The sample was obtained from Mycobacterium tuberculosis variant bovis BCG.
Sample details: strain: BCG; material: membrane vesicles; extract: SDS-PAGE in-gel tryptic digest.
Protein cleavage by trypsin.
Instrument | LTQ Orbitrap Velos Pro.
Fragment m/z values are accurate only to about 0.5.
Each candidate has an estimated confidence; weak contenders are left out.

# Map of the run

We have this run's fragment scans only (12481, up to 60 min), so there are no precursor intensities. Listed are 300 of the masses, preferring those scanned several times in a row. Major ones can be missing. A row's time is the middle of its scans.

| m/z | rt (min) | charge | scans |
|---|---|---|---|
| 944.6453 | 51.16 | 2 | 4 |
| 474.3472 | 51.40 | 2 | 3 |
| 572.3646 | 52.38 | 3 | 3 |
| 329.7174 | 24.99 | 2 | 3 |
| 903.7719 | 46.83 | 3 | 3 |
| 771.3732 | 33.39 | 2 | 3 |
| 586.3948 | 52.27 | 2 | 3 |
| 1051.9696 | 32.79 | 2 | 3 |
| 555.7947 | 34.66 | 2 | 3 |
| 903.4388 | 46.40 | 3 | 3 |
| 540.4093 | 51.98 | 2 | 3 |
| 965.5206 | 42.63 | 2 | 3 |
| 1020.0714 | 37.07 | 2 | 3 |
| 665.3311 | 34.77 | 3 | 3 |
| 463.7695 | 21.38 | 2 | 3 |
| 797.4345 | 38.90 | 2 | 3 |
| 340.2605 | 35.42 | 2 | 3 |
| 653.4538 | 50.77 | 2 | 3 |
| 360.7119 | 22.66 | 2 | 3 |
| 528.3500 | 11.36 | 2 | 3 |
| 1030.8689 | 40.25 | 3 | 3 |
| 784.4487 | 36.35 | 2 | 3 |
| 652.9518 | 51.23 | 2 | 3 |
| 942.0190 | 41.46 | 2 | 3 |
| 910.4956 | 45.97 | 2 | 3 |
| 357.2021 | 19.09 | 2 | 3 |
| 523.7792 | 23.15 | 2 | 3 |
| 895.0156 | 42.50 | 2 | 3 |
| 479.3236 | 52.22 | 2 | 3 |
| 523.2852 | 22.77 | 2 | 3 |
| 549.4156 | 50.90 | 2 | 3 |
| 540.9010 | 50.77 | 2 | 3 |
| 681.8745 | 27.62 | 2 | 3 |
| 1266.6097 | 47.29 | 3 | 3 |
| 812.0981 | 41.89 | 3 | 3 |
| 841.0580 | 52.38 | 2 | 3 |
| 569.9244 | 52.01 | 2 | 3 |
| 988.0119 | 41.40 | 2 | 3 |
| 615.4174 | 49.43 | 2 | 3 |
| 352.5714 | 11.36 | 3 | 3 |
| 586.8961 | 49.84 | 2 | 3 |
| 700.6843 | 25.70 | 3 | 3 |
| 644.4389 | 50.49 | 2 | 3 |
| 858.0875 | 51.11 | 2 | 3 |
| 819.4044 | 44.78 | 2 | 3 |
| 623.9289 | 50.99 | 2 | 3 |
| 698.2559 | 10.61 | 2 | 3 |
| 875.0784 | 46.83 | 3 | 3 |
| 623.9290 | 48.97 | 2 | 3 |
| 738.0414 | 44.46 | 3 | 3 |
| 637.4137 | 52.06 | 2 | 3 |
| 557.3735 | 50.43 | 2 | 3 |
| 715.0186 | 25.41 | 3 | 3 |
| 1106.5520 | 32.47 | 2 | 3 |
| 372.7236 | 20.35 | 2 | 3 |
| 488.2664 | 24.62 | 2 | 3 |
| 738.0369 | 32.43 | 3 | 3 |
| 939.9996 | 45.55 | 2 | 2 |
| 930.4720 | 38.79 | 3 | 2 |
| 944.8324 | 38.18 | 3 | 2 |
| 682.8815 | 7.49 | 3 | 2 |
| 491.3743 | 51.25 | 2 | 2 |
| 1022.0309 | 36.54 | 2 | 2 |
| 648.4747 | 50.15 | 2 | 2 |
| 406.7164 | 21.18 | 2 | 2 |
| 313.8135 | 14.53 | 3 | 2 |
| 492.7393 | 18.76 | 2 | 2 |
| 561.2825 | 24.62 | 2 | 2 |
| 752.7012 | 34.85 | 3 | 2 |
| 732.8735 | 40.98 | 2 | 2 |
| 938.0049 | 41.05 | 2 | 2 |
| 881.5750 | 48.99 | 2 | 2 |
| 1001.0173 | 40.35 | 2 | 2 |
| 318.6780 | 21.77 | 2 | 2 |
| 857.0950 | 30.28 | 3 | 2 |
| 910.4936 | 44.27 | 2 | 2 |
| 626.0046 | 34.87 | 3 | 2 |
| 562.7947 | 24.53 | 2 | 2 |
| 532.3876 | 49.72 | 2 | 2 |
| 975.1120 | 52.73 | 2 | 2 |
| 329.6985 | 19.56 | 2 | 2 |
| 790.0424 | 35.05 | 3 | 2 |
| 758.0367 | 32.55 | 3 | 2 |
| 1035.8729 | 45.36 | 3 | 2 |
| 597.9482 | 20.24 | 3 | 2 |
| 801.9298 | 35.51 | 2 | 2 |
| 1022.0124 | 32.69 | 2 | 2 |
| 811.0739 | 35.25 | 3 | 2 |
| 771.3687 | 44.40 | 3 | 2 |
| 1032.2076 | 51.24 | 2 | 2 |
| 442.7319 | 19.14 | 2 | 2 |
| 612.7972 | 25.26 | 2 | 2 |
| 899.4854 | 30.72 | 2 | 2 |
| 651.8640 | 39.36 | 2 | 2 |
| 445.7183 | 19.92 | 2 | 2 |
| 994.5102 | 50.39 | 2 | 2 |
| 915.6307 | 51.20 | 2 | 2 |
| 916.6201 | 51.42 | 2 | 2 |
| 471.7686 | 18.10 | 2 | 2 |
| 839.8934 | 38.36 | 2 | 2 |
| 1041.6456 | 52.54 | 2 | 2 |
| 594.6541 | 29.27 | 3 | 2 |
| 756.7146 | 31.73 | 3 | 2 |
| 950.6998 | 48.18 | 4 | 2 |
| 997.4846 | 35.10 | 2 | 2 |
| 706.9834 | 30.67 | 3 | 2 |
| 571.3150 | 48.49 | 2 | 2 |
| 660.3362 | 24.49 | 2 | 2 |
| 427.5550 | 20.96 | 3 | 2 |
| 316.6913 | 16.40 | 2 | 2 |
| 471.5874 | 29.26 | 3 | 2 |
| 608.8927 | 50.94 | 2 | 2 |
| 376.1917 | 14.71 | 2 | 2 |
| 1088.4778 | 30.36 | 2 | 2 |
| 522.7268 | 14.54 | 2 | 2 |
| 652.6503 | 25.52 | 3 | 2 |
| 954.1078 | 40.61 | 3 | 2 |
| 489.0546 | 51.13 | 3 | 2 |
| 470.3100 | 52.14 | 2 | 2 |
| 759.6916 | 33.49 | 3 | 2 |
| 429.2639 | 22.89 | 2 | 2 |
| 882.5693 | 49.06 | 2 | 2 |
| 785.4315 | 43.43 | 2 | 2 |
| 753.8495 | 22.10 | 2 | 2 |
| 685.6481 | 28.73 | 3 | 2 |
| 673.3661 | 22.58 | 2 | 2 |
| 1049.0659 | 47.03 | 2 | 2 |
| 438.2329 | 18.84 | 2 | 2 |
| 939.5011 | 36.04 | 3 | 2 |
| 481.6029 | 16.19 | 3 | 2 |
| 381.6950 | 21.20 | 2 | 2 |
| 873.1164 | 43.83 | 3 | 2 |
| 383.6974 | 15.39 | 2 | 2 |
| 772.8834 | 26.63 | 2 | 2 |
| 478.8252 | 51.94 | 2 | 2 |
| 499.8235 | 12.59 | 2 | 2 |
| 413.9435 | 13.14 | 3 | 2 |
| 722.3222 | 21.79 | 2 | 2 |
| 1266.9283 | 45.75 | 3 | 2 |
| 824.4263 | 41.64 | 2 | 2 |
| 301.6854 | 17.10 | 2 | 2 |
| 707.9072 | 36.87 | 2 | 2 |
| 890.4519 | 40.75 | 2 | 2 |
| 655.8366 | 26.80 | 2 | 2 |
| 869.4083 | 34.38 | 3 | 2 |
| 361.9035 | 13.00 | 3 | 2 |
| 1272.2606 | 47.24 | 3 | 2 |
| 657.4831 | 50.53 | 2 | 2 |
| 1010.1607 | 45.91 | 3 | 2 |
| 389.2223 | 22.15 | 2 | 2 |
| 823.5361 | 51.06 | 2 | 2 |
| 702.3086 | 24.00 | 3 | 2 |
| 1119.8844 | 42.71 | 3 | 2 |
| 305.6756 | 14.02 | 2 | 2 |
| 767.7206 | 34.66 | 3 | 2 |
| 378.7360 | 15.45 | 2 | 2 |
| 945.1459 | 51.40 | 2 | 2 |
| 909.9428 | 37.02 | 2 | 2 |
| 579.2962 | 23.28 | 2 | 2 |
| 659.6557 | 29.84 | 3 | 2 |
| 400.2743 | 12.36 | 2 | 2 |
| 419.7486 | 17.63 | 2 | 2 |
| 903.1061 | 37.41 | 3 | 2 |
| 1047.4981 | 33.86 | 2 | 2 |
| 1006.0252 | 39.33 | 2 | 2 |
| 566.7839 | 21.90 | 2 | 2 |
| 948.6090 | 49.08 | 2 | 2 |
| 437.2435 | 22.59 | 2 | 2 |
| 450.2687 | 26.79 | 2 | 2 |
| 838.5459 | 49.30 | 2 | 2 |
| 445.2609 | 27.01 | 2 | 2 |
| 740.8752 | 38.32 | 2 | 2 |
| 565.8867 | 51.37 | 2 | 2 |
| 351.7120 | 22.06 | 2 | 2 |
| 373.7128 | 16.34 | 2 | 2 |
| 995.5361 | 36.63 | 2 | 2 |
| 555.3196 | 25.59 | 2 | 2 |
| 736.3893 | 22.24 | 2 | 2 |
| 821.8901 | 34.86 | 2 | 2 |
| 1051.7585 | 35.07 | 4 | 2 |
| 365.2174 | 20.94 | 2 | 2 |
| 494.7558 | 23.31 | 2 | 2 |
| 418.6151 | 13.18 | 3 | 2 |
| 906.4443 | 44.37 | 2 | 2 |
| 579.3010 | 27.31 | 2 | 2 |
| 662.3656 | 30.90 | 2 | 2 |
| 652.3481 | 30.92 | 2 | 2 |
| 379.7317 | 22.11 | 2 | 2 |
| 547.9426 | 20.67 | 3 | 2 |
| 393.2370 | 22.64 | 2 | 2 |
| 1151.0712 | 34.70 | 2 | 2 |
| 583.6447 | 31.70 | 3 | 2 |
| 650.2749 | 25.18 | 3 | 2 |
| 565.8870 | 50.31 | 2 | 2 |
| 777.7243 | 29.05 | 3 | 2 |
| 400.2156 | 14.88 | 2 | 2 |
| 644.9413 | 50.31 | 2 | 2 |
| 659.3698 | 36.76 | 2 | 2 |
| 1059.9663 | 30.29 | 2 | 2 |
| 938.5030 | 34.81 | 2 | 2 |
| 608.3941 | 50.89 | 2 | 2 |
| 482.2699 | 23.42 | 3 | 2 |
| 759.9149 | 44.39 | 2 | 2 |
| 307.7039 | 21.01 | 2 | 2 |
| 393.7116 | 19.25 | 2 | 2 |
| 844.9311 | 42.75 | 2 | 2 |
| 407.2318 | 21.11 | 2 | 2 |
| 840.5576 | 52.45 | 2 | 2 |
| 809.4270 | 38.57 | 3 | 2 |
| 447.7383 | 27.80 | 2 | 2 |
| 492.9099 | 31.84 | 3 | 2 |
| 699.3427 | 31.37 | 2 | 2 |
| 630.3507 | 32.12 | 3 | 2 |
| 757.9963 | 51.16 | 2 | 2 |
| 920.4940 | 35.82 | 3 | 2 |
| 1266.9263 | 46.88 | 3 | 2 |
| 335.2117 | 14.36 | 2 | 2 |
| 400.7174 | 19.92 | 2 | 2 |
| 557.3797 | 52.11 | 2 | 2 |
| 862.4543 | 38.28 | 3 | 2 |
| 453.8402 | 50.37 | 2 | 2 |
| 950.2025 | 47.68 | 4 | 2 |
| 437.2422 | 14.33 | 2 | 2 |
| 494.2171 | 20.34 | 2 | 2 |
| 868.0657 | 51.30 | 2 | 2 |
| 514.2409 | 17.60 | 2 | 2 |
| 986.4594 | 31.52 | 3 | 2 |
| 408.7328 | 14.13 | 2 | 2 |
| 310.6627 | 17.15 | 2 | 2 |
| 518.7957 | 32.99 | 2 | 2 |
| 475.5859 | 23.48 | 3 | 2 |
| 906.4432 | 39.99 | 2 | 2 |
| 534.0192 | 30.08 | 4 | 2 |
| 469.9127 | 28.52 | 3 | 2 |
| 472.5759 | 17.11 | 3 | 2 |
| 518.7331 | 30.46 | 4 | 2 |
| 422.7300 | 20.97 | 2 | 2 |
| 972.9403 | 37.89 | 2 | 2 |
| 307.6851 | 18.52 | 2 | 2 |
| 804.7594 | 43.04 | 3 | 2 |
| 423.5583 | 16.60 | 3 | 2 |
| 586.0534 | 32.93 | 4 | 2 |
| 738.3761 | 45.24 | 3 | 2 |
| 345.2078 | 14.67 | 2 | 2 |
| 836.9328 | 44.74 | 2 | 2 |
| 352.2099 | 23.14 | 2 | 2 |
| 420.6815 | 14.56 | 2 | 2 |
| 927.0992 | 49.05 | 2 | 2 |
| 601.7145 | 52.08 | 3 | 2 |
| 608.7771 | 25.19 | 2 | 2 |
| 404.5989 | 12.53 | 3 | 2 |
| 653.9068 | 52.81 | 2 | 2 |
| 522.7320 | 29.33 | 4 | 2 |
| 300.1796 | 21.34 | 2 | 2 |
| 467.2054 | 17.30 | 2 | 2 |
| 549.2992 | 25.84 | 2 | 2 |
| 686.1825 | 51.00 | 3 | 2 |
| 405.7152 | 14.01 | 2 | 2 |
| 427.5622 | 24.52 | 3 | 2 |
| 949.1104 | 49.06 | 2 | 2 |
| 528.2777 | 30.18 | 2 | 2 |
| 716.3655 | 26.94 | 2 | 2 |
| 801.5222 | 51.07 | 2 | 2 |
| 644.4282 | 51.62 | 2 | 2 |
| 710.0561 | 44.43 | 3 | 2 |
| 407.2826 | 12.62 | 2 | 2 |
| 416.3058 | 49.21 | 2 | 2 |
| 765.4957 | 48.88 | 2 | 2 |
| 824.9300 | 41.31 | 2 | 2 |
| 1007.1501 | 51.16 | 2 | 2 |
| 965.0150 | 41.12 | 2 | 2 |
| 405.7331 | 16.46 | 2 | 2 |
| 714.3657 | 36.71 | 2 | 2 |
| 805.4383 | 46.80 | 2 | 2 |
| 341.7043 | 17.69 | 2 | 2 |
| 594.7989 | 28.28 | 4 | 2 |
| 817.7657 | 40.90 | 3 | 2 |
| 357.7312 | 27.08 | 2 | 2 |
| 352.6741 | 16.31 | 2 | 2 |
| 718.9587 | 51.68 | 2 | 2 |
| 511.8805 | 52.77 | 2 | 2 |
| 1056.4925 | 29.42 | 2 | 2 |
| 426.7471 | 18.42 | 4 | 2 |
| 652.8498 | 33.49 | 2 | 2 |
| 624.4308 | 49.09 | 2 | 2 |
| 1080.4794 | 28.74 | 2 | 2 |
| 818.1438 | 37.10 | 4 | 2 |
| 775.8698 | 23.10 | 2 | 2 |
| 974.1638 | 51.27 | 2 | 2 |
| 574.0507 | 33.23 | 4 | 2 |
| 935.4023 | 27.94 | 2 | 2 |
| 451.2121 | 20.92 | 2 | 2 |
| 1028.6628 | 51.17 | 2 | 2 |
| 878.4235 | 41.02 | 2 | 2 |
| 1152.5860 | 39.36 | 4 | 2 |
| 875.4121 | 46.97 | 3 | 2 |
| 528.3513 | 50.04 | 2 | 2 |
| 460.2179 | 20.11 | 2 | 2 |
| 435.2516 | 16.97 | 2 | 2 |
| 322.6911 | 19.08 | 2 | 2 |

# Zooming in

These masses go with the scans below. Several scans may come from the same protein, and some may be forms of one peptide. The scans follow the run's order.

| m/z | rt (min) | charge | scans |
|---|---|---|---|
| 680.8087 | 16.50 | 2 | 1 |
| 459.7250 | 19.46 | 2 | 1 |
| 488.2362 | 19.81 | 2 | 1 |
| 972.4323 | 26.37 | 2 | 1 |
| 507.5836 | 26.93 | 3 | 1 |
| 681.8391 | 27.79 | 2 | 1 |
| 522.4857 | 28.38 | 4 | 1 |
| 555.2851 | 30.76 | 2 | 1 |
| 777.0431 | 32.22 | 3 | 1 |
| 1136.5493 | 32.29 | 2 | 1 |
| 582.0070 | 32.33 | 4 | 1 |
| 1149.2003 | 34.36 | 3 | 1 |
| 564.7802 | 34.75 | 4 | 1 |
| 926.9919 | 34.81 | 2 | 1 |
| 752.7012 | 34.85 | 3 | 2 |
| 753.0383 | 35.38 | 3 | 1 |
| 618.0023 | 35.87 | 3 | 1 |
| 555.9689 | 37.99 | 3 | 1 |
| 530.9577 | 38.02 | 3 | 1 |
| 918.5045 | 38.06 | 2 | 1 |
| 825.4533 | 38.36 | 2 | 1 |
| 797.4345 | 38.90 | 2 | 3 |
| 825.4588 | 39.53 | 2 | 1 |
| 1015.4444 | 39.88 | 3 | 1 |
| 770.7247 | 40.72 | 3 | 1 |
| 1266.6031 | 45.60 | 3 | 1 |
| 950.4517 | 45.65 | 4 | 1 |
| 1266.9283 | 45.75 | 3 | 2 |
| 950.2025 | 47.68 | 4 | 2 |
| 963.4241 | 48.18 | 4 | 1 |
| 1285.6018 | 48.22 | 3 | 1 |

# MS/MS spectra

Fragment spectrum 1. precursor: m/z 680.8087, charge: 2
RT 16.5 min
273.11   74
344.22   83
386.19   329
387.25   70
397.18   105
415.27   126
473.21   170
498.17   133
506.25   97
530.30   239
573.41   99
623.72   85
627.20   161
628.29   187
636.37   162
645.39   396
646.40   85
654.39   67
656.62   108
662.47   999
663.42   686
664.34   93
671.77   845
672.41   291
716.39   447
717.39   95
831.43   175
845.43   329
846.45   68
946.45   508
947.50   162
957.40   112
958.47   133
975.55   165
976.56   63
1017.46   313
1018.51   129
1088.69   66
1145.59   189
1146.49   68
Peak assignments: y_3 +PNR 386.19, y_4 +S 473.21, y_5 +G 530.30, y_7 +AD 716.39, y_8 +E 845.43, y_9 +T 946.45, y_10 +A 1017.46, y_11 +A 1088.69, y_12 +G 1145.59, y_12 2+ 573.41, b_3 +NTG 273.11, b_4 +A 344.22, b_5 +A 415.27, b_9 831.43, b_11 +GS 975.55, b_5-H2O 397.18, b_6-H2O 498.17, b_11-H2O 957.40, b_11-NH3 958.47, b_7-NH3 or y_6-NH3 628.29, y_6 or b_7 645.39, precursor-H2O 2+ 671.77, y_7 M+1 717.39, y_8 M+1 846.45, y_9 M+1 947.50, b_11 M+1 976.56, y_10 M+1 1018.51, y_12 M+1 1146.49
Ranked matches:
* NTGAATEADGSPNR, almost certain, 99%
From: Glutamine synthetase (glnA1, P9WN39)

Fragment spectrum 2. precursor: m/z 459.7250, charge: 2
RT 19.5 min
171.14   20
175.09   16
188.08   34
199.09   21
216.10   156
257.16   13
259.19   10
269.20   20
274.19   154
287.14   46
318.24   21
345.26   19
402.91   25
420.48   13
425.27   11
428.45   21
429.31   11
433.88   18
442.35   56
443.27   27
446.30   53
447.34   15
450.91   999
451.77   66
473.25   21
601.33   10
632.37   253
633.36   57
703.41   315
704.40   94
Peak assignments: y_3 +NGK 318.24, y_4 +Q 446.30, y_5 +W 632.37, y_6 +A 703.41, y_7 2+ +T 402.91, b_2 +NT 216.10, b_3 +A 287.14, b_4 +W 473.25, b_5 +Q 601.33, b_2-NH3 199.09, b_3-H2O 269.20, a_2 188.08, a_3 259.19, precursor-H2O 2+ 450.91, y_4 M+1 447.34, y_5 M+1 633.36, y_6 M+1 704.40
Ranked matches:
* NTAWQNGK, almost certain, 99%
From: Glutamine synthetase (glnA1, P9WN39)

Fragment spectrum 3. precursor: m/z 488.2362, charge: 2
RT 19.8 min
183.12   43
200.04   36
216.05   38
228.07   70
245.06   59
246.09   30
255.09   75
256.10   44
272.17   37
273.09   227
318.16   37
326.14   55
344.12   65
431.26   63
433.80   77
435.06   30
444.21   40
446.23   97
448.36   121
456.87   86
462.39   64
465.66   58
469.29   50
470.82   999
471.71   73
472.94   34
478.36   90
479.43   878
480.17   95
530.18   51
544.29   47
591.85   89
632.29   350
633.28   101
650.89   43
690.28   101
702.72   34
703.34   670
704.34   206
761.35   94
Peak assignments: y_3 +NGK 318.16, y_4 +Q 446.23, y_5 +W 632.29, y_6 +A 703.34, b_2 +[Carbamidomethyl]-NT 273.09, b_3 +A 344.12, b_4 +W 530.18, b_2-H2O 255.09, b_3-H2O 326.14, a_2 245.06, precursor-H2O 2+ 479.43, precursor-NH3 2+ 480.17, y_5 M+1 633.28, y_6 M+1 704.34
Ranked matches:
* [Carbamidomethyl]-NTAWQNGK, about even, 50%
From: Glutamine synthetase (glnA1, P9WN39), if the peptide is right

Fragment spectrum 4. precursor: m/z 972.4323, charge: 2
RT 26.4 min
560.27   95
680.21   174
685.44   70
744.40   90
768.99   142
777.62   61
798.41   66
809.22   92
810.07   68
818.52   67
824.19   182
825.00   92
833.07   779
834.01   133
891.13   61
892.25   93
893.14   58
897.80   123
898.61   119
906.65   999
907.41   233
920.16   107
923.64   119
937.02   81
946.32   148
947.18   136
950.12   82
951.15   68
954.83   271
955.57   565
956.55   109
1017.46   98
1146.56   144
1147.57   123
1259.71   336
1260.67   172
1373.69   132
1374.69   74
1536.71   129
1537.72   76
Peak assignments: y_5 685.44, y_6 +I 798.41, b_5 560.27, b_9 818.52, b_10 +Q 946.32, b_11 +A 1017.46, b_12 +E 1146.56, b_13 +I 1259.71, b_14 +N 1373.69, b_15 +Y 1536.71, b_15 2+ 768.99, b_16 2+ +Q 833.07, b_17 2+ +F 906.65, b_12 M+1 1147.57, b_13 M+1 1260.67, b_14 M+1 1374.69, b_15 M+1 1537.72
Ranked matches:
* GHHEVGSGGQAEINYQFN, almost certain, 99%
From: Glutamine synthetase (glnA1, P9WN39)

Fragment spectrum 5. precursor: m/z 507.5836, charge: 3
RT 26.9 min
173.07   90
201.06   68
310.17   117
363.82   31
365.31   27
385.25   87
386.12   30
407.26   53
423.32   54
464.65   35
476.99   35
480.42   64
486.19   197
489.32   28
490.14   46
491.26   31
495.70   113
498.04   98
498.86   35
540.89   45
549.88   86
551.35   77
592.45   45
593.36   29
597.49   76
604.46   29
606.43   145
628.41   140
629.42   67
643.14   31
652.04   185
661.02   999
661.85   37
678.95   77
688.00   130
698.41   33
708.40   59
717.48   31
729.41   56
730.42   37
Peak assignments: y_2 +YK 310.17, y_3 +L 423.32, y_4 +Q 551.35, y_5 +M[Oxidation] 698.41, y_6 2+ +D 407.26, y_7 2+ +D 464.65, y_10 2+ +HAA 604.46, y_11 2+ +L 661.02, y_12 2+ +L 717.48, b_2 +SL 201.06, b_7 708.40, b_9 2+ +DM[Oxidation] 486.19, b_10 2+ +Q 549.88, b_11 2+ +L 606.43, b_12 2+ +Y 688.00, y_11-H2O 2+ 652.04, a_2 173.07
Ranked matches:
* SLLHAADDM[Oxidation]QLYK, almost certain, 99%
From: Glutamine synthetase (glnA1, P9WN39)

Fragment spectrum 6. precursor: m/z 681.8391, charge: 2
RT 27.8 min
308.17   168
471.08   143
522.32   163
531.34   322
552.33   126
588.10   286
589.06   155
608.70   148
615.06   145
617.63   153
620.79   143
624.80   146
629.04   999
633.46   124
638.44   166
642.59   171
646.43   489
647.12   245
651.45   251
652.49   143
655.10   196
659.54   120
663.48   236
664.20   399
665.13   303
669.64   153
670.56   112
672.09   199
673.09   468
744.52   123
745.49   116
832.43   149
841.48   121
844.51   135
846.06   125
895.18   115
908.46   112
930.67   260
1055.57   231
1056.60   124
Peak assignments: y_4 531.34, y_5 +D 646.43, y_7 +YV 908.46, y_10 2+ +NDQ 633.46, b_7 832.43, precursor-H2O 2+ 673.09
Ranked matches:
* PNDQYVDLRDK, almost certain, 99%
From: Glutamine synthetase (glnA1, P9WN39)

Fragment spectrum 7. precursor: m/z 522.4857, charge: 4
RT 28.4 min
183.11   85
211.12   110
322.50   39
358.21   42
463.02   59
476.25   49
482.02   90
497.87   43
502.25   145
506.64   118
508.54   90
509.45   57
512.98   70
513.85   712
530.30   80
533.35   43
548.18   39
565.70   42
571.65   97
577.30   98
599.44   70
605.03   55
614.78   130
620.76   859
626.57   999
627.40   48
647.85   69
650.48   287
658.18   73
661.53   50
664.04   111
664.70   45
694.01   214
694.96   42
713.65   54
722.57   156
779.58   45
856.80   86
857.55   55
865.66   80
Peak assignments: y_4 533.35, y_5 +Q 661.53, y_10 2+ 650.48, y_11 2+ +S 694.01, y_12 2+ +G 722.57, y_12 3+ 482.02, y_13 2+ +N 779.58, y_15 2+ +GD 865.66, y_15 3+ 577.30, y_16 3+ +F 626.57, y_17 3+ +L 664.04, b_2 +PL 211.12, b_3 +F 358.21, b_5 +GD 530.30, a_2 183.11, a_5 502.25
Ranked matches:
* PLFGDNGSGM[Oxidation]HC[Carbamidomethyl]HQSLWK, almost certain, 99%
From: Glutamine synthetase (glnA1, P9WN39)

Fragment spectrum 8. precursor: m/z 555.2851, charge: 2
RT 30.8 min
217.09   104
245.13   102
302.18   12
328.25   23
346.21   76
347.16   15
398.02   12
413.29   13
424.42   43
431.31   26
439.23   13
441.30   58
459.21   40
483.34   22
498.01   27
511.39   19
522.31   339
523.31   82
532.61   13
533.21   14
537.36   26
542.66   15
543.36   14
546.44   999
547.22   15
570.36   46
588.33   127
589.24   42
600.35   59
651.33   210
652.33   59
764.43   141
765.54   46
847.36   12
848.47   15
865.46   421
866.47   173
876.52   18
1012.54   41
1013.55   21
Peak assignments: y_4 522.31, y_5 +E 651.33, y_6 +L 764.43, y_7 +T 865.46, y_8 +F 1012.54, b_2 +PF 245.13, b_3 +T 346.21, b_4 +L 459.21, b_5 +E 588.33, y_7-H2O 2+ 424.42, b_3-H2O 328.25, b_4-H2O 441.30, b_5-H2O 570.36, a_2 217.09, a_4 431.31, precursor-H2O 2+ 546.44, y_4 M+1 523.31, b_5 M+1 589.24, y_5 M+1 652.33, y_6 M+1 765.54, y_7 M+1 866.47, y_8 M+1 1013.55
Ranked matches:
* PFTLEPYSR, almost certain, 99%
From: Glutamine synthetase (glnA1, P9WN39)

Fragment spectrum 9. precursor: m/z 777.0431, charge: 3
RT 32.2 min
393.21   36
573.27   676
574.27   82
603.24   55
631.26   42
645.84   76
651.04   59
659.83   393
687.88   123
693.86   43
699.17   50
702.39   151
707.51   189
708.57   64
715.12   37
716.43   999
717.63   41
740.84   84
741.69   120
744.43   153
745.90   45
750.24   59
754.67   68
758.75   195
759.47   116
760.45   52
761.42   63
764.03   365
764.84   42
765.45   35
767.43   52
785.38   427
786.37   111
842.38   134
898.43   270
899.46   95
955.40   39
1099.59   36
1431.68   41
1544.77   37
Peak assignments: y_5 573.27, y_7 +PD 785.38, y_7 2+ 393.21, y_8 +L 898.43, y_12 2+ 693.86, y_16 2+ 955.40, b_10 2+ 603.24, b_11 2+ +L 659.83, b_12 +L 1431.68, b_12 2+ 716.43, b_13 +L 1544.77, y_7-H2O 767.43, b_12-H2O 2+ 707.51, b_13-H2O 2+ 764.03, y_5 M+1 574.27, y_7 M+1 786.37, y_8 M+1 899.46
Ranked matches:
* GFQSIH[Carbamidomethyl]ESDM[Oxidation]LLLPDPETAR, less likely, 25%
* [Carbamidomethyl]-GFQSIHESDM[Oxidation]LLLPDPETAR, less likely, 5%
The fragments leave the site open.
From: Glutamine synthetase (glnA1, P9WN39), if the peptide is right

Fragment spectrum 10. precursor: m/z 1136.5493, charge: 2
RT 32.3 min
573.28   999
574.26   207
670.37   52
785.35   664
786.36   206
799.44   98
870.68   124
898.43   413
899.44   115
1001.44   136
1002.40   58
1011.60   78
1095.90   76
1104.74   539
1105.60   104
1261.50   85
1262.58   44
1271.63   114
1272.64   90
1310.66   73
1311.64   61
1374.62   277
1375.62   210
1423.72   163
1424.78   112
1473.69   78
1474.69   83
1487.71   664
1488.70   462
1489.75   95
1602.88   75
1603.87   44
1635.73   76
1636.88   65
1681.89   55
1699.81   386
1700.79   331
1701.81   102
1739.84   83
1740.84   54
Peak assignments: y_5 573.28, y_7 +PD 785.35, y_8 +L 898.43, y_9 +L 1011.60, y_11 +M[Oxidation]L 1271.63, y_13 +SD 1473.69, y_14 +E 1602.88, y_15 +H 1739.84, y_15 2+ 870.68, b_7 799.44, b_9 +SD 1001.44, b_11 +M[Oxidation]L 1261.50, b_12 +L 1374.62, b_13 +L 1487.71, b_15 +PD 1699.81, b_15-H2O 1681.89, y_5 M+1 574.26, y_7 M+1 786.36, y_8 M+1 899.44, b_9 M+1 1002.40, b_11 M+1 1262.58, y_11 M+1 1272.64, b_12 M+1 1375.62, y_13 M+1 1474.69, b_13 M+1 1488.70, y_14 M+1 1603.87, b_15 M+1 1700.79, y_15 M+1 1740.84
Ranked matches:
* GFQSIHESDM[Oxidation]LLLPDPETAR, highly likely, 90%
From: Glutamine synthetase (glnA1, P9WN39)

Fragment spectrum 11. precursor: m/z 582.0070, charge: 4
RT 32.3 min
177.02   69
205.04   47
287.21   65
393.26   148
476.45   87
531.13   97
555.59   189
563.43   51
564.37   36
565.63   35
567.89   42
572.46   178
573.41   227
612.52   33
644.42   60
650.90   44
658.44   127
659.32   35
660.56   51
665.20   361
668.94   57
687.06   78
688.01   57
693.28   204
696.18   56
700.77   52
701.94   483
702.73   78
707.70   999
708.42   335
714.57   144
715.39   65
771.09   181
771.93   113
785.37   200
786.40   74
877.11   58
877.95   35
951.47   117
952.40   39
Peak assignments: y_4 476.45, y_5 +P 573.41, y_5 2+ 287.21, y_7 +PD 785.37, y_7 2+ 393.26, y_17 3+ 665.20, y_18 3+ +Q 707.70, b_2 +GF 205.04, b_12 2+ 714.57, b_13 2+ +L 771.09, b_15 2+ +PD 877.11, y_18-H2O 3+ 701.94, y_7 M+1 786.40
Ranked matches:
* GFQSIHESDM[Oxidation]LLLPDPETAR, carrying an iron(III) ion in place of three protons (+52.911 Da) at an undetermined site, about even, 40%
From: Glutamine synthetase (glnA1, P9WN39), if the peptide is right

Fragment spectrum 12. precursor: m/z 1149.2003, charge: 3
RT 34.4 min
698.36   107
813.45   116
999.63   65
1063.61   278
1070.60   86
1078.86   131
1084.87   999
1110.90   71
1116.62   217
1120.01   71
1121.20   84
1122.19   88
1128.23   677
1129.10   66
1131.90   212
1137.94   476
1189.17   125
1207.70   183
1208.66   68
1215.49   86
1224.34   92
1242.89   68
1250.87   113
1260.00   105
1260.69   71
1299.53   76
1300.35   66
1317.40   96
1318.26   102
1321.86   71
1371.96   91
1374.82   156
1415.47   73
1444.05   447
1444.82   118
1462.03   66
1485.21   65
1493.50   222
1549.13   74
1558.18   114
Peak assignments: y_5 698.36, y_6 +D 813.45, y_9 +AAD 1070.60, y_10 +H 1207.70, y_24 2+ 1371.96, y_25 2+ +S 1415.47, y_26 2+ +G 1444.05, y_27 2+ +V 1493.50, y_28 2+ +E 1558.18, y_29 3+ +H 1084.87, b_20 2+ 1063.61, b_21 2+ +L 1120.01, b_23 2+ +HA 1224.34, b_24 2+ +A 1260.00, b_25 2+ +D 1317.40, b_26 2+ +D 1374.82, y_20 2+ or b_23-H2O 2+ 1215.49, y_21 2+ or b_24-H2O 2+ 1250.87, y_10 M+1 1208.66
Ranked matches:
* GHHEVGSGGQAEINYQFNSLLHAADDM[Oxidation]QLYK, highly likely, 90%
From: Glutamine synthetase (glnA1, P9WN39)

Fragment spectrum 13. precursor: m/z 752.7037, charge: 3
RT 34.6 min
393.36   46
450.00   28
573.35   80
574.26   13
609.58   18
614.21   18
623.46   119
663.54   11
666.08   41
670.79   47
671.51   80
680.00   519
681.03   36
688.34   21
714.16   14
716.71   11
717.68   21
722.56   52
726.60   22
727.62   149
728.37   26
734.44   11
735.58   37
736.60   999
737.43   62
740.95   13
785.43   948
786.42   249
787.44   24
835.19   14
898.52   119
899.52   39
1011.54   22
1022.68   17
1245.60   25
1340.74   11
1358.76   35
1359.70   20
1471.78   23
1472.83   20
Against scan 10, this peptide measures about 15.99 Da lighter. Recurring here: scan 10's y_5, y_7, y_8 and y_9. Shifted by that mass: that scan's b_11 to 1245.60, b_12 to 1358.76, b_13 to 1471.78.
Peak assignments: y_5 573.35, y_6 +D 688.34, y_7 +P 785.43, y_7 2+ 393.36, y_8 +L 898.52, y_8 2+ 450.00, y_9 +L 1011.54, b_11 1245.60, b_11 2+ 623.46, b_12 +L 1358.76, b_12 2+ 680.00, b_13 +L 1471.78, b_13 2+ 736.60, b_12-H2O 2+ 670.79, b_13-H2O 2+ 727.62, y_5 M+1 574.26, y_7 M+1 786.42, y_8 M+1 899.52, b_12 M+1 1359.70, b_13 M+1 1472.83
Ranked matches:
* GFQSIHESDMLLLPDPETAR, highly likely, 90%
From: Glutamine synthetase (glnA1, P9WN39)

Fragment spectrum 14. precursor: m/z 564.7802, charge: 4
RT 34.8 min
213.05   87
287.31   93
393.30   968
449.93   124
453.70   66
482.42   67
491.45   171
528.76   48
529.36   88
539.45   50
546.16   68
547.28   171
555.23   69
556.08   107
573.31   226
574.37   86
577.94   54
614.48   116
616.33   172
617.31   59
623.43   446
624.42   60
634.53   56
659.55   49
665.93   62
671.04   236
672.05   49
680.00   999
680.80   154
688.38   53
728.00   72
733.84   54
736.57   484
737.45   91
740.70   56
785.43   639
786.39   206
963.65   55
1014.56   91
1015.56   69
The same neutral mass as scan 13, at another charge and at about the same time. Shared peaks include that scan's b_11 2+, b_12 2+, b_13 2+, y_5, y_6, y_7, y_7 2+ and y_8 2+.
Peak assignments: y_5 573.31, y_5 2+ 287.31, y_6 +D 688.38, y_7 +P 785.43, y_7 2+ 393.30, y_8 2+ +L 449.93, y_19 3+ 733.84, b_11 2+ 623.43, b_12 2+ +L 680.00, b_13 2+ +L 736.57, y_5-H2O 555.23, b_11-H2O 2+ 614.48, b_12-H2O 2+ 671.04, y_5 M+1 574.37, y_7 M+1 786.39
Ranked matches:
* GFQSIHESDMLLLPDPETAR, highly likely, 90%
From: Glutamine synthetase (glnA1, P9WN39)

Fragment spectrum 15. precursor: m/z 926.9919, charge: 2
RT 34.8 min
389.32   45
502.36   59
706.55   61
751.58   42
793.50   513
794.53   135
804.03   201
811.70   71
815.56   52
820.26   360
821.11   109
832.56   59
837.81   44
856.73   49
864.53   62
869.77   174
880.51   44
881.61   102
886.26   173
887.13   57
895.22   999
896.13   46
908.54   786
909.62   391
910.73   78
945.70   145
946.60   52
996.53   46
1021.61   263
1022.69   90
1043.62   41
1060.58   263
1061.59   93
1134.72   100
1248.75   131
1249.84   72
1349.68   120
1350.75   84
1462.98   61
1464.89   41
Peak assignments: y_3 +LEK 389.32, y_4 +I 502.36, y_6 +GF 706.55, y_7 +S 793.50, y_8 +N[Deamidated] 908.54, y_9 +I 1021.61, y_10 +L 1134.72, y_11 +N 1248.75, y_12 +T 1349.68, y_13 +L 1462.98, y_15 2+ +KM[Oxidation] 869.77, b_7 832.56, b_8 +I 945.70, b_9 +N[Deamidated] 1060.58, b_13 1464.89, b_7-NH3 815.56, b_9-NH3 1043.62, y_7 M+1 794.53, y_8 M+1 909.62, b_8 M+1 946.60, y_9 M+1 1022.69, b_9 M+1 1061.59, y_11 M+1 1249.84, y_12 M+1 1350.75
Ranked matches:
* DKM[Oxidation]LTNLIN[Deamidated]SGFILEK, almost certain, 99%
From: Glutamine synthetase (glnA1, P9WN39)

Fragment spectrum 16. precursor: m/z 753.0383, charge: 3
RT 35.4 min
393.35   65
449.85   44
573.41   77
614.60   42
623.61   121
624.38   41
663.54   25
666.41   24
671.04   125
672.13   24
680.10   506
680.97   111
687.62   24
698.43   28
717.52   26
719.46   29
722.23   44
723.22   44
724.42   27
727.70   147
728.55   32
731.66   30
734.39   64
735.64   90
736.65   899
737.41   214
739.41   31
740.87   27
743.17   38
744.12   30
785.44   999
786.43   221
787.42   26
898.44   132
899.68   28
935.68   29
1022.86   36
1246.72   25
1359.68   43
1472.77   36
Relative to scan 14, this peptide measures about 1.00 Da heavier. Shared peaks include scan 14's b_11 2+, b_12 2+, b_13 2+, y_5, y_7 and y_8 2+.
Peak assignments: y_5 573.41, y_7 +PD 785.44, y_8 +L 898.44, y_8 2+ 449.85, b_11 1246.72, b_11 2+ 623.61, b_12 +L 1359.68, b_12 2+ 680.10, b_13 +L 1472.77, b_13 2+ 736.65, y_7 M+1 786.43
Ranked matches:
* GFQ[Deamidated]SIHESDMLLLPDPETAR, more likely than not, 65%
* GFQSIHESDMLLLPDPETAR isolated at M+1, less likely, 10%
The 1 Da shift has two readings: isotope or deamidation.
From: Glutamine synthetase (glnA1, P9WN39), if the peptide is right

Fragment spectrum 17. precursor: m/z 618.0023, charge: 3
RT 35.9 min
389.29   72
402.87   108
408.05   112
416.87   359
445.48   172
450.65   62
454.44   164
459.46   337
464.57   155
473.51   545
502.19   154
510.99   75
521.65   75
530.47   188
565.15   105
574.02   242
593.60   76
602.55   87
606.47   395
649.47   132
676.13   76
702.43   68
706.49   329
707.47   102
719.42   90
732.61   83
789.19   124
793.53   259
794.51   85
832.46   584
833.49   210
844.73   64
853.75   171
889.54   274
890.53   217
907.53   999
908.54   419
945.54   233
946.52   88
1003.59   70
Relative to scan 15, the neutral mass is about 0.98 Da lighter. The peaks in common include that scan's b_7, b_8, y_3, y_6 and y_7.
Peak assignments: y_3 +LEK 389.29, y_5 +FI 649.47, y_6 +G 706.49, y_7 +S 793.53, y_8 +N 907.53, y_8 2+ 454.44, y_9 2+ +I 510.99, b_6 719.42, b_7 +L 832.46, b_7 2+ 416.87, b_8 +I 945.54, b_8 2+ 473.51, b_9 2+ +N 530.47, b_10 2+ +S 574.02, b_11 2+ +G 602.55, b_12 2+ +F 676.13, b_13 2+ +I 732.61, b_14 2+ +L 789.19, b_15 2+ +E 853.75, y_8-H2O 889.54, y_9-NH3 1003.59, b_6-NH3 702.43, y_6 M+1 707.47, y_7 M+1 794.51, b_7 M+1 833.49, y_8 M+1 908.54, b_8 M+1 946.52
Ranked matches:
* DKM[Oxidation]LTNLINSGFILEK, almost certain, 99%
From: Glutamine synthetase (glnA1, P9WN39)

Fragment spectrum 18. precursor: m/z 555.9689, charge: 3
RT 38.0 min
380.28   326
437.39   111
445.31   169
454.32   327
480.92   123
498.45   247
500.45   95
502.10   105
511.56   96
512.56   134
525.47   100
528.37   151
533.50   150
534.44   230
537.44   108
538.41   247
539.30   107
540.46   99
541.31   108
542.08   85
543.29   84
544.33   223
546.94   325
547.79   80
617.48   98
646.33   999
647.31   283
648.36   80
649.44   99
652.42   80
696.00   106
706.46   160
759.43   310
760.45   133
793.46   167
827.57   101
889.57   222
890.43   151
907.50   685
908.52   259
Compared with scan 17, the neutral mass is about 186.10 Da lighter. Recurring here: that scan's y_5, y_6, y_7, y_8 and y_8 2+. Shifted by that mass, divided by the ion's charge: that scan's b_7 to 646.33 (b_5 here), b_8 to 759.43 (b_6 here), b_8 2+ to 380.28 (b_6 2+ here), b_9 2+ to 437.39 (b_7 2+ here), b_10 2+ to 480.92 (b_8 2+ here).
Peak assignments: y_5 649.44, y_6 +G 706.46, y_7 +S 793.46, y_8 +N 907.50, y_8 2+ 454.32, b_5 646.33, b_6 +I 759.43, b_6 2+ 380.28, b_7 2+ +N 437.39, b_8 2+ +S 480.92, b_12 2+ 696.00, b_9-H2O 2+ 500.45, b_5 M+1 647.31, y_8 M+1 908.52
Ranked matches:
* [Carbamidomethyl]-M[Oxidation]LTNLINSGFILEK, more likely than not, 70%
From: Glutamine synthetase (glnA1, P9WN39), if the peptide is right

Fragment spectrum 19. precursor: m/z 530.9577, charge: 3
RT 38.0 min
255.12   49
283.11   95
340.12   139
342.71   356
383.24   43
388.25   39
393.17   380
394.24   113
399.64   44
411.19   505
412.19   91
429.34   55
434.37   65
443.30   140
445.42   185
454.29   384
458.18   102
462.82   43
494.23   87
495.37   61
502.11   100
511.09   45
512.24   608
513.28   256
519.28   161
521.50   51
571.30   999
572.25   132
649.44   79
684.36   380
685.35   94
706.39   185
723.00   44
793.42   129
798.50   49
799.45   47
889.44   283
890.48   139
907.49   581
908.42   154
Compared with scan 17, this peptide measures about 261.13 Da lighter. Recurring here: that scan's y_6, y_7, y_8 and y_8 2+. Shifted by that mass, divided by the ion's charge: that scan's b_6 to 458.18 (b_4 here), b_7 to 571.30 (b_5 here), b_8 to 684.36 (b_6 here), b_8 2+ to 342.71 (b_6 2+ here), b_9 2+ to 399.64 (b_7 2+ here).
Peak assignments: y_6 706.39, y_7 +S 793.42, y_8 +N 907.49, y_8 2+ 454.29, b_4 458.18, b_5 +L 571.30, b_6 +I 684.36, b_6 2+ 342.71, b_7 +N 798.50, b_7 2+ 399.64, b_8 2+ +S 443.30, y_7-H2O 2+ 388.25, y_8-H2O 889.44, y_8-H2O 2+ 445.42, b_8-H2O 2+ 434.37, b_9-H2O 2+ 462.82, b_5 M+1 572.25, b_6 M+1 685.35, y_8-H2O M+1 890.48, y_8 M+1 908.42
Ranked matches:
* M[Oxidation]LT[Dehydrated]NLINSGFILEK, highly likely, 85%
From: Glutamine synthetase (glnA1, P9WN39)

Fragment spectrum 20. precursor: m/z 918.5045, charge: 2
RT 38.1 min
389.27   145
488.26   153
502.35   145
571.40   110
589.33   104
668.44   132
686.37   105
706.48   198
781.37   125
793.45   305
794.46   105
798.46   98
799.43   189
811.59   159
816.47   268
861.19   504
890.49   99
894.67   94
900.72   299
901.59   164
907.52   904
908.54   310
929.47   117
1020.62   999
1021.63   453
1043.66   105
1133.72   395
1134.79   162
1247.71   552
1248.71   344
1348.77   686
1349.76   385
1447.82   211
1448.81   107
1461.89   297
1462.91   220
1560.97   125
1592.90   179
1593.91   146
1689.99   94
Relative to scan 17, the neutral mass is about 15.99 Da lighter. Recurring here: that scan's y_3, y_6, y_7 and y_8. Shifted by that mass: scan 17's b_7 to 816.47, b_8 to 929.47.
Peak assignments: y_3 +LEK 389.27, y_4 +I 502.35, y_6 +GF 706.48, y_7 +S 793.45, y_8 +N 907.52, y_9 +I 1020.62, y_10 +L 1133.72, y_11 +N 1247.71, y_12 +T 1348.77, y_13 +L 1461.89, y_14 +M 1592.90, y_15 2+ +K 861.19, b_4 488.26, b_5 +T 589.33, b_7 +NL 816.47, b_8 +I 929.47, b_9 +N 1043.66, b_13 1447.82, b_14 +L 1560.97, b_15 +E 1689.99, y_8-NH3 890.49, b_5-H2O 571.40, b_6-NH3 686.37, b_7-H2O 798.46, b_7-NH3 799.43, y_7 M+1 794.46, y_8 M+1 908.54, y_9 M+1 1021.63, y_10 M+1 1134.79, y_11 M+1 1248.71, y_12 M+1 1349.76, b_13 M+1 1448.81, y_13 M+1 1462.91, y_14 M+1 1593.91
Ranked matches:
* DKMLTNLINSGFILEK, almost certain, 99%
From: Glutamine synthetase (glnA1, P9WN39)

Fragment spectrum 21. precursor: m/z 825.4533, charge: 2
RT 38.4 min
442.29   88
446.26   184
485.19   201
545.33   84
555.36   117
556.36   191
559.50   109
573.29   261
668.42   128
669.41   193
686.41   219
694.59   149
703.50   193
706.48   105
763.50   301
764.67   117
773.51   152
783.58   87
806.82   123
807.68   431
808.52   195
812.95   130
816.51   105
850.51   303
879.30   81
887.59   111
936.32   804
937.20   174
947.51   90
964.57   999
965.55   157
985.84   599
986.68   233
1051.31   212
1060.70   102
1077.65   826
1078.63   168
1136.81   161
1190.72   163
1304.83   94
Peak assignments: y_3 +LE[Carbamidomethyl]K 446.26, y_4 +I 559.50, y_5 +F 706.48, y_6 +G 763.50, y_7 +S 850.51, y_8 +N 964.57, y_9 +I 1077.65, y_10 +L 1190.72, y_11 +N 1304.83, y_12 2+ +T 703.50, b_5 573.29, b_6 +I 686.41, b_8 +NS 887.59, y_8-NH3 947.51, y_12-H2O 2+ 694.59, b_4-H2O 442.29, b_5-H2O 555.36, b_5-NH3 556.36, b_6-H2O 668.42, b_6-NH3 669.41, a_5 545.33, precursor-H2O 2+ 816.51, y_6 M+1 764.67, y_8 M+1 965.55, y_9 M+1 1078.63
Ranked matches:
* MLTNLINSGFILE[Carbamidomethyl]K, more likely than not, 65%
* MLTNLINSGFILEK[Carbamidomethyl], less likely, 10%
The fragments leave the site open.
From: Glutamine synthetase (glnA1, P9WN39), if the peptide is right

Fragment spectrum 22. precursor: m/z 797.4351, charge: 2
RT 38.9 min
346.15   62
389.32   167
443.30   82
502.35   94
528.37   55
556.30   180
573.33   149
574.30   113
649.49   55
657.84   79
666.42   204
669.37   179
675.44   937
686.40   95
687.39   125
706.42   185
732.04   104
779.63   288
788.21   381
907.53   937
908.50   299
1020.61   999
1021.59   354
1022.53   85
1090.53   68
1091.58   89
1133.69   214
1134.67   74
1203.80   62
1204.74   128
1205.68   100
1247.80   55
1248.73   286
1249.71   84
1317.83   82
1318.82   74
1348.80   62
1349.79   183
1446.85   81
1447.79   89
Relative to scan 20, this peptide measures about 242.14 Da lighter. The peaks in common include scan 20's y_3, y_4, y_6, y_8, y_9 and y_10. Shifted by that mass: scan 20's b_7 to 574.30 (b_5 here), b_8 to 687.39 (b_6 here), b_13 to 1205.68 (b_11 here), b_15 to 1447.79 (b_13 here).
Peak assignments: y_3 +LEK 389.32, y_4 +I 502.35, y_5 +F 649.49, y_6 +G 706.42, y_8 +NS 907.53, y_9 +I 1020.61, y_10 +L 1133.69, y_11 +N[Deamidated] 1248.73, y_12 +T 1349.79, y_12 2+ 675.44, y_13 2+ +L 732.04, b_3 +MLT 346.15, b_5 +N[Deamidated]L 574.30, b_6 +I 687.39, b_11 1205.68, b_13 +LE 1447.79, y_12-H2O 2+ 666.42, b_4-H2O 443.30, b_5-H2O 556.30, b_6-H2O 669.37, precursor-H2O 2+ 788.21, y_8 M+1 908.50, y_9 M+1 1021.59, y_10 M+1 1134.67, y_11 M+1 1249.71
Ranked matches:
* MLTN[Deamidated]LINSGFILEK, more likely than not, 80%
* MLTNLIN[Deamidated]SGFILEK, less likely, 15%
The fragments leave the site open.
From: Glutamine synthetase (glnA1, P9WN39)

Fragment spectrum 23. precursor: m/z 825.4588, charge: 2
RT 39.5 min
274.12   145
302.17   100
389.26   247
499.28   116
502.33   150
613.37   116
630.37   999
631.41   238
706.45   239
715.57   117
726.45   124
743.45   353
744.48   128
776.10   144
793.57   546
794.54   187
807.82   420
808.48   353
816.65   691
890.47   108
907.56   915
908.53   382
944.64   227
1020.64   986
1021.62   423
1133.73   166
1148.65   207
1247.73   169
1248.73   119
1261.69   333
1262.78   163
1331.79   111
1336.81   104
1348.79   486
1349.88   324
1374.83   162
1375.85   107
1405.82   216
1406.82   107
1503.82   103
Peak assignments: y_3 +LEK 389.26, y_4 +I 502.33, y_6 +GF 706.45, y_7 +S 793.57, y_8 +N 907.56, y_9 +I 1020.64, y_10 +L 1133.73, y_11 +N 1247.73, y_12 +T 1348.79, b_2 +[Carbamidomethyl]-ML 302.17, b_5 +TNL 630.37, b_6 +I 743.45, b_8 +NS 944.64, b_10 +GF 1148.65, b_11 +I 1261.69, b_12 +L 1374.83, b_13 +E 1503.82, y_8-NH3 890.47, y_12-NH3 1331.79, b_4-H2O 499.28, b_5-NH3 613.37, b_6-NH3 726.45, a_2 274.12, a_6 715.57, precursor-H2O 2+ 816.65, b_6 M+1 744.48, y_7 M+1 794.54, y_8 M+1 908.53, y_9 M+1 1021.62, y_11 M+1 1248.73, b_11 M+1 1262.78, y_12 M+1 1349.88, b_12 M+1 1375.85
Ranked matches:
* [Carbamidomethyl]-MLTNLINSGFILEK, less likely, 35%
From: Glutamine synthetase (glnA1, P9WN39), if the peptide is right

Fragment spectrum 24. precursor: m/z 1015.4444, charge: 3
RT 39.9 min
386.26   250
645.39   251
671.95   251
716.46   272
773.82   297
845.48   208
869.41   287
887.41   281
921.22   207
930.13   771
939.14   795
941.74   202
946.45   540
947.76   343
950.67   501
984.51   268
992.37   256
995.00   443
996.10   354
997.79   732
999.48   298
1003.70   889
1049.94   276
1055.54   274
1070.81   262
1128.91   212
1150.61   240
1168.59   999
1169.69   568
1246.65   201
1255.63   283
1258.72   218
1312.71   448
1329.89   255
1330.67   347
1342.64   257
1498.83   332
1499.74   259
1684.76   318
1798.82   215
Relative to scan 1, the neutral mass is about 1683.71 Da heavier. Recurring here: that scan's y_3, y_7, y_8 and y_9.
Peak assignments: y_3 +PNR 386.26, y_6 +DGS 645.39, y_7 +A 716.46, y_8 +E 845.48, y_9 +T 946.45, y_13 1246.65, y_15 2+ +WN 773.82, y_18 2+ +SGW 939.14, y_19 2+ +I 995.00, b_8 869.41, b_9 +D 984.51, b_10 +A 1055.54, b_11 +I 1168.59, b_12 +S 1255.63, b_13 +G 1312.71, b_14 +W 1498.83, b_15 +W 1684.76, b_16 +N 1798.82, b_17 2+ +T 950.67, b_20 2+ +GAA 1049.94, y_10-H2O 999.48, y_14-H2O 1342.64, y_14-H2O 2+ 671.95, y_18-H2O 2+ 930.13, b_11-H2O 1150.61, b_17-H2O 2+ 941.74, b_11 M+1 1169.69, b_14 M+1 1499.74
Ranked matches:
* AN[Deamidated]GSFYEVDAISGWWNTGAATEADGSPNR, highly likely, 85%
From: Glutamine synthetase (glnA1, P9WN39)

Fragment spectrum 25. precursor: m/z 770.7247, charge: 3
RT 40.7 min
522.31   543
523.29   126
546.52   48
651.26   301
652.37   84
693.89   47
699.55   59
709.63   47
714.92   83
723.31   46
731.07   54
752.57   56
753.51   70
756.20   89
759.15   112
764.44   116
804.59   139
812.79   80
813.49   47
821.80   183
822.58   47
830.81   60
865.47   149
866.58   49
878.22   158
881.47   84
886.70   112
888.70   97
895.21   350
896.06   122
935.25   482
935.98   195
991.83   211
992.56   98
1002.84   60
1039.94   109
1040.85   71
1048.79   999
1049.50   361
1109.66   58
Relative to scan 8, the neutral mass is about 1200.60 Da heavier. Shared peaks include that scan's y_4, y_5, y_6 and y_7.
Peak assignments: y_4 522.31, y_5 +E 651.26, y_6 +L 764.44, y_7 +T 865.47, y_9 +PF 1109.66, y_12 2+ +VHD 731.07, y_13 2+ +F 804.59, y_14 2+ +F 878.22, y_15 2+ +N 935.25, y_16 2+ +I 991.83, y_17 2+ +N 1048.79, y_17 3+ 699.55, b_12 2+ 723.31, b_15 2+ +TLE 895.21, b_14-H2O 2+ or b_14-NH3 2+ 821.80, y_4 M+1 523.29, y_5 M+1 652.37, y_7 M+1 866.58
Ranked matches:
* TLNINFFVHDPFTLEPYSR, almost certain, 99%
From: Glutamine synthetase (glnA1, P9WN39)

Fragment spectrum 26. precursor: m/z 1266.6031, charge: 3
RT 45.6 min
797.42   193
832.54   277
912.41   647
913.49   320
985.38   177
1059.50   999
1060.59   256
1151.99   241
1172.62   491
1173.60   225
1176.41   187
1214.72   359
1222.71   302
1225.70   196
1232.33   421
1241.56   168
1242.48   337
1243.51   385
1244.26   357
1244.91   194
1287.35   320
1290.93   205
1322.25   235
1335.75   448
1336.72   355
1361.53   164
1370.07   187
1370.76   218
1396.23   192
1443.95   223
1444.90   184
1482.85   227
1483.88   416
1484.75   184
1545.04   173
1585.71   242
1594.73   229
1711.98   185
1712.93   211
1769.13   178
Peak assignments: y_7 797.42, y_8 +D 912.41, y_9 +F 1059.50, y_10 +I 1172.62, y_11 +Y 1335.75, y_12 +F 1482.85, y_27 2+ 1483.88, b_7 832.54, b_16 1711.98, b_23 2+ 1232.33, b_25 2+ +YI 1370.07, b_26 2+ +F 1443.95, b_28 2+ +DS 1545.04, b_32 2+ 1769.13, y_24 2+ or b_25-H2O 2+ 1361.53, y_13-NH3 or b_29 2+ 1594.73, y_8 M+1 913.49, y_9 M+1 1060.59, y_10 M+1 1173.60, y_11 M+1 1336.72, b_16 M+1 1712.93
Ranked matches:
* KAENYLISTGIADTAYFGAEAEFYIFDSVSFDSR, highly likely, 90%
From: Glutamine synthetase (glnA1, P9WN39)

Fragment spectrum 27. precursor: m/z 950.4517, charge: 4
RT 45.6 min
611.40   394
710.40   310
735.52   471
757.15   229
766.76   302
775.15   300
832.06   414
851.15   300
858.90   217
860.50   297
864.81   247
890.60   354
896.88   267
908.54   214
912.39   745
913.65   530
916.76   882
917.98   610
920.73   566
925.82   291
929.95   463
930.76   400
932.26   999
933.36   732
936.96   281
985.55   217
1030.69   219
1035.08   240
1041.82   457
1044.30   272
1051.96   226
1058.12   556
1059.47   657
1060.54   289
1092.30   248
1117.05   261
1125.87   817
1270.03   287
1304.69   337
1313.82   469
Peak assignments: y_5 611.40, y_6 +V 710.40, y_8 +DS 912.39, y_9 +F 1059.47, y_18 2+ 1044.30, y_19 2+ +Y 1125.87, y_23 2+ 1304.69, b_15 2+ 775.15, b_17 2+ +YF 929.95, b_24 2+ 1313.82, y_18-H2O 2+ 1035.08
Ranked matches:
* KAENYLISTGIADTAYFGAEAEFYIFDSVSFDSR isolated at M+1, more likely than not, 75%
* KAEN[Deamidated]YLISTGIADTAYFGAEAEFYIFDSVSFDSR, less likely, 5%
The 1 Da shift has two readings: isotope or deamidation.
From: Glutamine synthetase (glnA1, P9WN39)

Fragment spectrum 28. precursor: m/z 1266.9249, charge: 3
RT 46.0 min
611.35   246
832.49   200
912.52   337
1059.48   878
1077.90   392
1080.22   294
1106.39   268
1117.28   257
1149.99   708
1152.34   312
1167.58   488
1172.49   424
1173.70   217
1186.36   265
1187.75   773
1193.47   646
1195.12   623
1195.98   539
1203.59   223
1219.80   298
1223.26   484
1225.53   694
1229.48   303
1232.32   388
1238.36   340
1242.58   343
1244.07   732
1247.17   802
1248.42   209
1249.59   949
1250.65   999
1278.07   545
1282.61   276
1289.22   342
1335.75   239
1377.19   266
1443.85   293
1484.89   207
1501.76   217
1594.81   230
Peak assignments: y_5 611.35, y_8 +DSV 912.52, y_9 +F 1059.48, y_10 +I 1172.49, y_11 +Y 1335.75, b_27 2+ 1501.76, b_29 2+ +SV 1594.81
Ranked matches:
* KAEN[Deamidated]YLISTGIADTAYFGAEAEFYIFDSVSFDSR, less likely, 25%
* KAENYLISTGIADTAYFGAEAEFYIFDSVSFDSR isolated at M+1, less likely, 5%
The 1 Da shift has two readings: isotope or deamidation.
From: Glutamine synthetase (glnA1, P9WN39), if the peptide is right

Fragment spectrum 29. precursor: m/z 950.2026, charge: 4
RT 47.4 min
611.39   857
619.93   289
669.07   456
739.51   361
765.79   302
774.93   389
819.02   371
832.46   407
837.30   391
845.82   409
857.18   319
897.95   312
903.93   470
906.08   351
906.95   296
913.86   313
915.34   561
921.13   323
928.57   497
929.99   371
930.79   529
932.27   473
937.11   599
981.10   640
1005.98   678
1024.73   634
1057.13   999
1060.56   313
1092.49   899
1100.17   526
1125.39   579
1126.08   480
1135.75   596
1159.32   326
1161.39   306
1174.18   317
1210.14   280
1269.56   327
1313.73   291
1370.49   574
Peak assignments: y_5 611.39, y_19 2+ 1125.39, y_20 2+ +A 1161.39, y_22 2+ +DT 1269.56, b_7 832.46, b_14 2+ 739.51, b_15 2+ +A 774.93, b_17 2+ +YF 929.99, b_24 2+ 1313.73, b_25 2+ +I 1370.49
Ranked matches:
* KAENYLISTGIADTAYFGAEAEFYIFDSVSFDSR, highly likely, 90%
From: Glutamine synthetase (glnA1, P9WN39)

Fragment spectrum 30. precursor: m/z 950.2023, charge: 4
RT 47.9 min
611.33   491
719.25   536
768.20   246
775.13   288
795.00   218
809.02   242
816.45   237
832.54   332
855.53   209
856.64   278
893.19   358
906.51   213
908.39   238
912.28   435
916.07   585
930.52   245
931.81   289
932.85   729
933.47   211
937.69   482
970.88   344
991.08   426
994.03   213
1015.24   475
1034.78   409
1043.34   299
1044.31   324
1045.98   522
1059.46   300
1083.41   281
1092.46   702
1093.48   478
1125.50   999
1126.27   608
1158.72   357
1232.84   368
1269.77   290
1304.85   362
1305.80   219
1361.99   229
Same precursor as scan 29. Recurring here: scan 29's b_7, b_15 2+, y_5 and y_19 2+.
Peak assignments: y_5 611.33, y_8 +DSV 912.28, y_9 +F 1059.46, y_15 2+ 906.51, y_17 2+ +GA 970.88, y_18 2+ +F 1044.31, y_19 2+ +Y 1125.50, y_23 2+ 1304.85, b_6 719.25, b_7 +I 832.54, b_15 2+ 775.13, b_16 2+ +Y 856.64, b_19 2+ +FGA 994.03, b_22 2+ +EAE 1158.72
Ranked matches:
* KAENYLISTGIADTAYFGAEAEFYIFDSVSFDSR, highly likely, 90%
From: Glutamine synthetase (glnA1, P9WN39)

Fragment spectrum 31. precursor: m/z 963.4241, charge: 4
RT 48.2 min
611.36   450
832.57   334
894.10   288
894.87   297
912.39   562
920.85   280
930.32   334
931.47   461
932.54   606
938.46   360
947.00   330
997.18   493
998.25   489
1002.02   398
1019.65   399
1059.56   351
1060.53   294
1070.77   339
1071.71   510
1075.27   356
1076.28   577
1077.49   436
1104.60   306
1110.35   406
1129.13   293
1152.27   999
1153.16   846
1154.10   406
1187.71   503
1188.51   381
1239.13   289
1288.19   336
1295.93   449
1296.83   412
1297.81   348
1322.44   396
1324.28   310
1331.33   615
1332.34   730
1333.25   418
Peak assignments: y_5 611.36, y_8 +DSV 912.39, y_9 +F 1059.56, y_17 2+ 997.18, y_18 2+ +F 1070.77, y_19 2+ +Y 1152.27, y_20 2+ +A 1187.71, y_22 2+ +DT 1295.93, b_7 832.57, b_17 2+ 930.32, b_17-H2O 2+ 920.85
Ranked matches:
* KAENYLISTGIADTAYFGAEAEFYIFDSVSFDSR and an iron(III) ion in place of three protons (+52.911 Da), position not fixed by the fragments, about even, 40%
From: Glutamine synthetase (glnA1, P9WN39), if the peptide is right

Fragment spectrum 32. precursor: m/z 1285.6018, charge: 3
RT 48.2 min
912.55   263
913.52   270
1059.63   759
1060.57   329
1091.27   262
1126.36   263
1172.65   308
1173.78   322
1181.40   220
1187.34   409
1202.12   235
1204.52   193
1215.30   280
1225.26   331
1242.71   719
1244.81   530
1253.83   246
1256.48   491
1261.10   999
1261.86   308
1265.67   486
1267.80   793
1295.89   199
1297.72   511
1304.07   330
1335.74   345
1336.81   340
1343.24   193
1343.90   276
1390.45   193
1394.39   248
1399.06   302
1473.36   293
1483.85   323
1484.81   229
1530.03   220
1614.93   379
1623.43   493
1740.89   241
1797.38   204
Peak assignments: no assignments
Ranked matches: unidentified

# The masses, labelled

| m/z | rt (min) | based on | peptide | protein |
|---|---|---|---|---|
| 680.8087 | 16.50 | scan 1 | NTGAATEADGSPNR | glnA1 |
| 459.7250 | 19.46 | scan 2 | NTAWQNGK | glnA1 |
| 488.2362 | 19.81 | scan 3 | [Carbamidomethyl]-NTAWQNGK (only a guess) | glnA1, if the peptide is right |
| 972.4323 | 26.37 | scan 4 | GHHEVGSGGQAEINYQFN | glnA1 |
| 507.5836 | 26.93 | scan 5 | SLLHAADDM[Oxidation]QLYK | glnA1 |
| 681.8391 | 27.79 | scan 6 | PNDQYVDLRDK | glnA1 |
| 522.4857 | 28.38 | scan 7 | PLFGDNGSGM[Oxidation]HC[Carbamidomethyl]HQSLWK | glnA1 |
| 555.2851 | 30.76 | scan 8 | PFTLEPYSR | glnA1 |
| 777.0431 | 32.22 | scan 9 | GFQSIH[Carbamidomethyl]ESDM[Oxidation]LLLPDPETAR (only a guess) | glnA1, if the peptide is right |
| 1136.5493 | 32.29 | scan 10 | GFQSIHESDM[Oxidation]LLLPDPETAR | glnA1 |
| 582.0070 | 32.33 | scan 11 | GFQSIHESDM[Oxidation]LLLPDPETAR, carrying an iron(III) ion in place of three protons (+52.911 Da) at an undetermined site (only a guess) | glnA1, if the peptide is right |
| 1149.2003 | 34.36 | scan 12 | GHHEVGSGGQAEINYQFNSLLHAADDM[Oxidation]QLYK | glnA1 |
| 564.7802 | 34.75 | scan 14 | GFQSIHESDMLLLPDPETAR | glnA1 |
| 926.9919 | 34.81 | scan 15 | DKM[Oxidation]LTNLIN[Deamidated]SGFILEK | glnA1 |
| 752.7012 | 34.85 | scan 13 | GFQSIHESDMLLLPDPETAR | glnA1 |
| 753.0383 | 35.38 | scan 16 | GFQ[Deamidated]SIHESDMLLLPDPETAR (uncertain) | glnA1, if the peptide is right |
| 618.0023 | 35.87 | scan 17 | DKM[Oxidation]LTNLINSGFILEK | glnA1 |
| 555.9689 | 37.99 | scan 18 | [Carbamidomethyl]-M[Oxidation]LTNLINSGFILEK (uncertain) | glnA1, if the peptide is right |
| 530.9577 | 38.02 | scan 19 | M[Oxidation]LT[Dehydrated]NLINSGFILEK | glnA1 |
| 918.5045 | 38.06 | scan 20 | DKMLTNLINSGFILEK | glnA1 |
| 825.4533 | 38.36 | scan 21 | MLTNLINSGFILE[Carbamidomethyl]K (uncertain) | glnA1, if the peptide is right |
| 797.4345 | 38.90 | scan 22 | MLTN[Deamidated]LINSGFILEK (site uncertain) | glnA1 |
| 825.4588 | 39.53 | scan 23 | [Carbamidomethyl]-MLTNLINSGFILEK (only a guess) | glnA1, if the peptide is right |
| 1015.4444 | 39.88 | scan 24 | AN[Deamidated]GSFYEVDAISGWWNTGAATEADGSPNR | glnA1 |
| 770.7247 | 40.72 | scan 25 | TLNINFFVHDPFTLEPYSR | glnA1 |
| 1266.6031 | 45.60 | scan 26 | KAENYLISTGIADTAYFGAEAEFYIFDSVSFDSR | glnA1 |
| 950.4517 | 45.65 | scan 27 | KAENYLISTGIADTAYFGAEAEFYIFDSVSFDSR isolated at M+1 (uncertain) | glnA1 |
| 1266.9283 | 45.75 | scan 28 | KAEN[Deamidated]YLISTGIADTAYFGAEAEFYIFDSVSFDSR (only a guess) | glnA1, if the peptide is right |
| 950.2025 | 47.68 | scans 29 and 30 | KAENYLISTGIADTAYFGAEAEFYIFDSVSFDSR | glnA1 |
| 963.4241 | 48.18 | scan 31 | KAENYLISTGIADTAYFGAEAEFYIFDSVSFDSR + an iron(III) ion in place of three protons (+52.911 Da) (site open) (only a guess) | glnA1, if the peptide is right |
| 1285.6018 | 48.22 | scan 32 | unassigned | - |

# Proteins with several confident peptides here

- Scans 1, 2, 4, 5, 6, 7, 8, 10, 12, 13, 14, 15, 17, 19, 20, 22, 24, 25, 26, 27, 29 and 30: 14 peptides of Glutamine synthetase (glnA1, P9WN39). These scans cover residues 60-79, 88-106, 114-176, 191-246, 251-258 and 266-283 of its 478 residues. Scans 3, 9, 11, 16, 18, 21, 23, 28 and 31 may belong here too.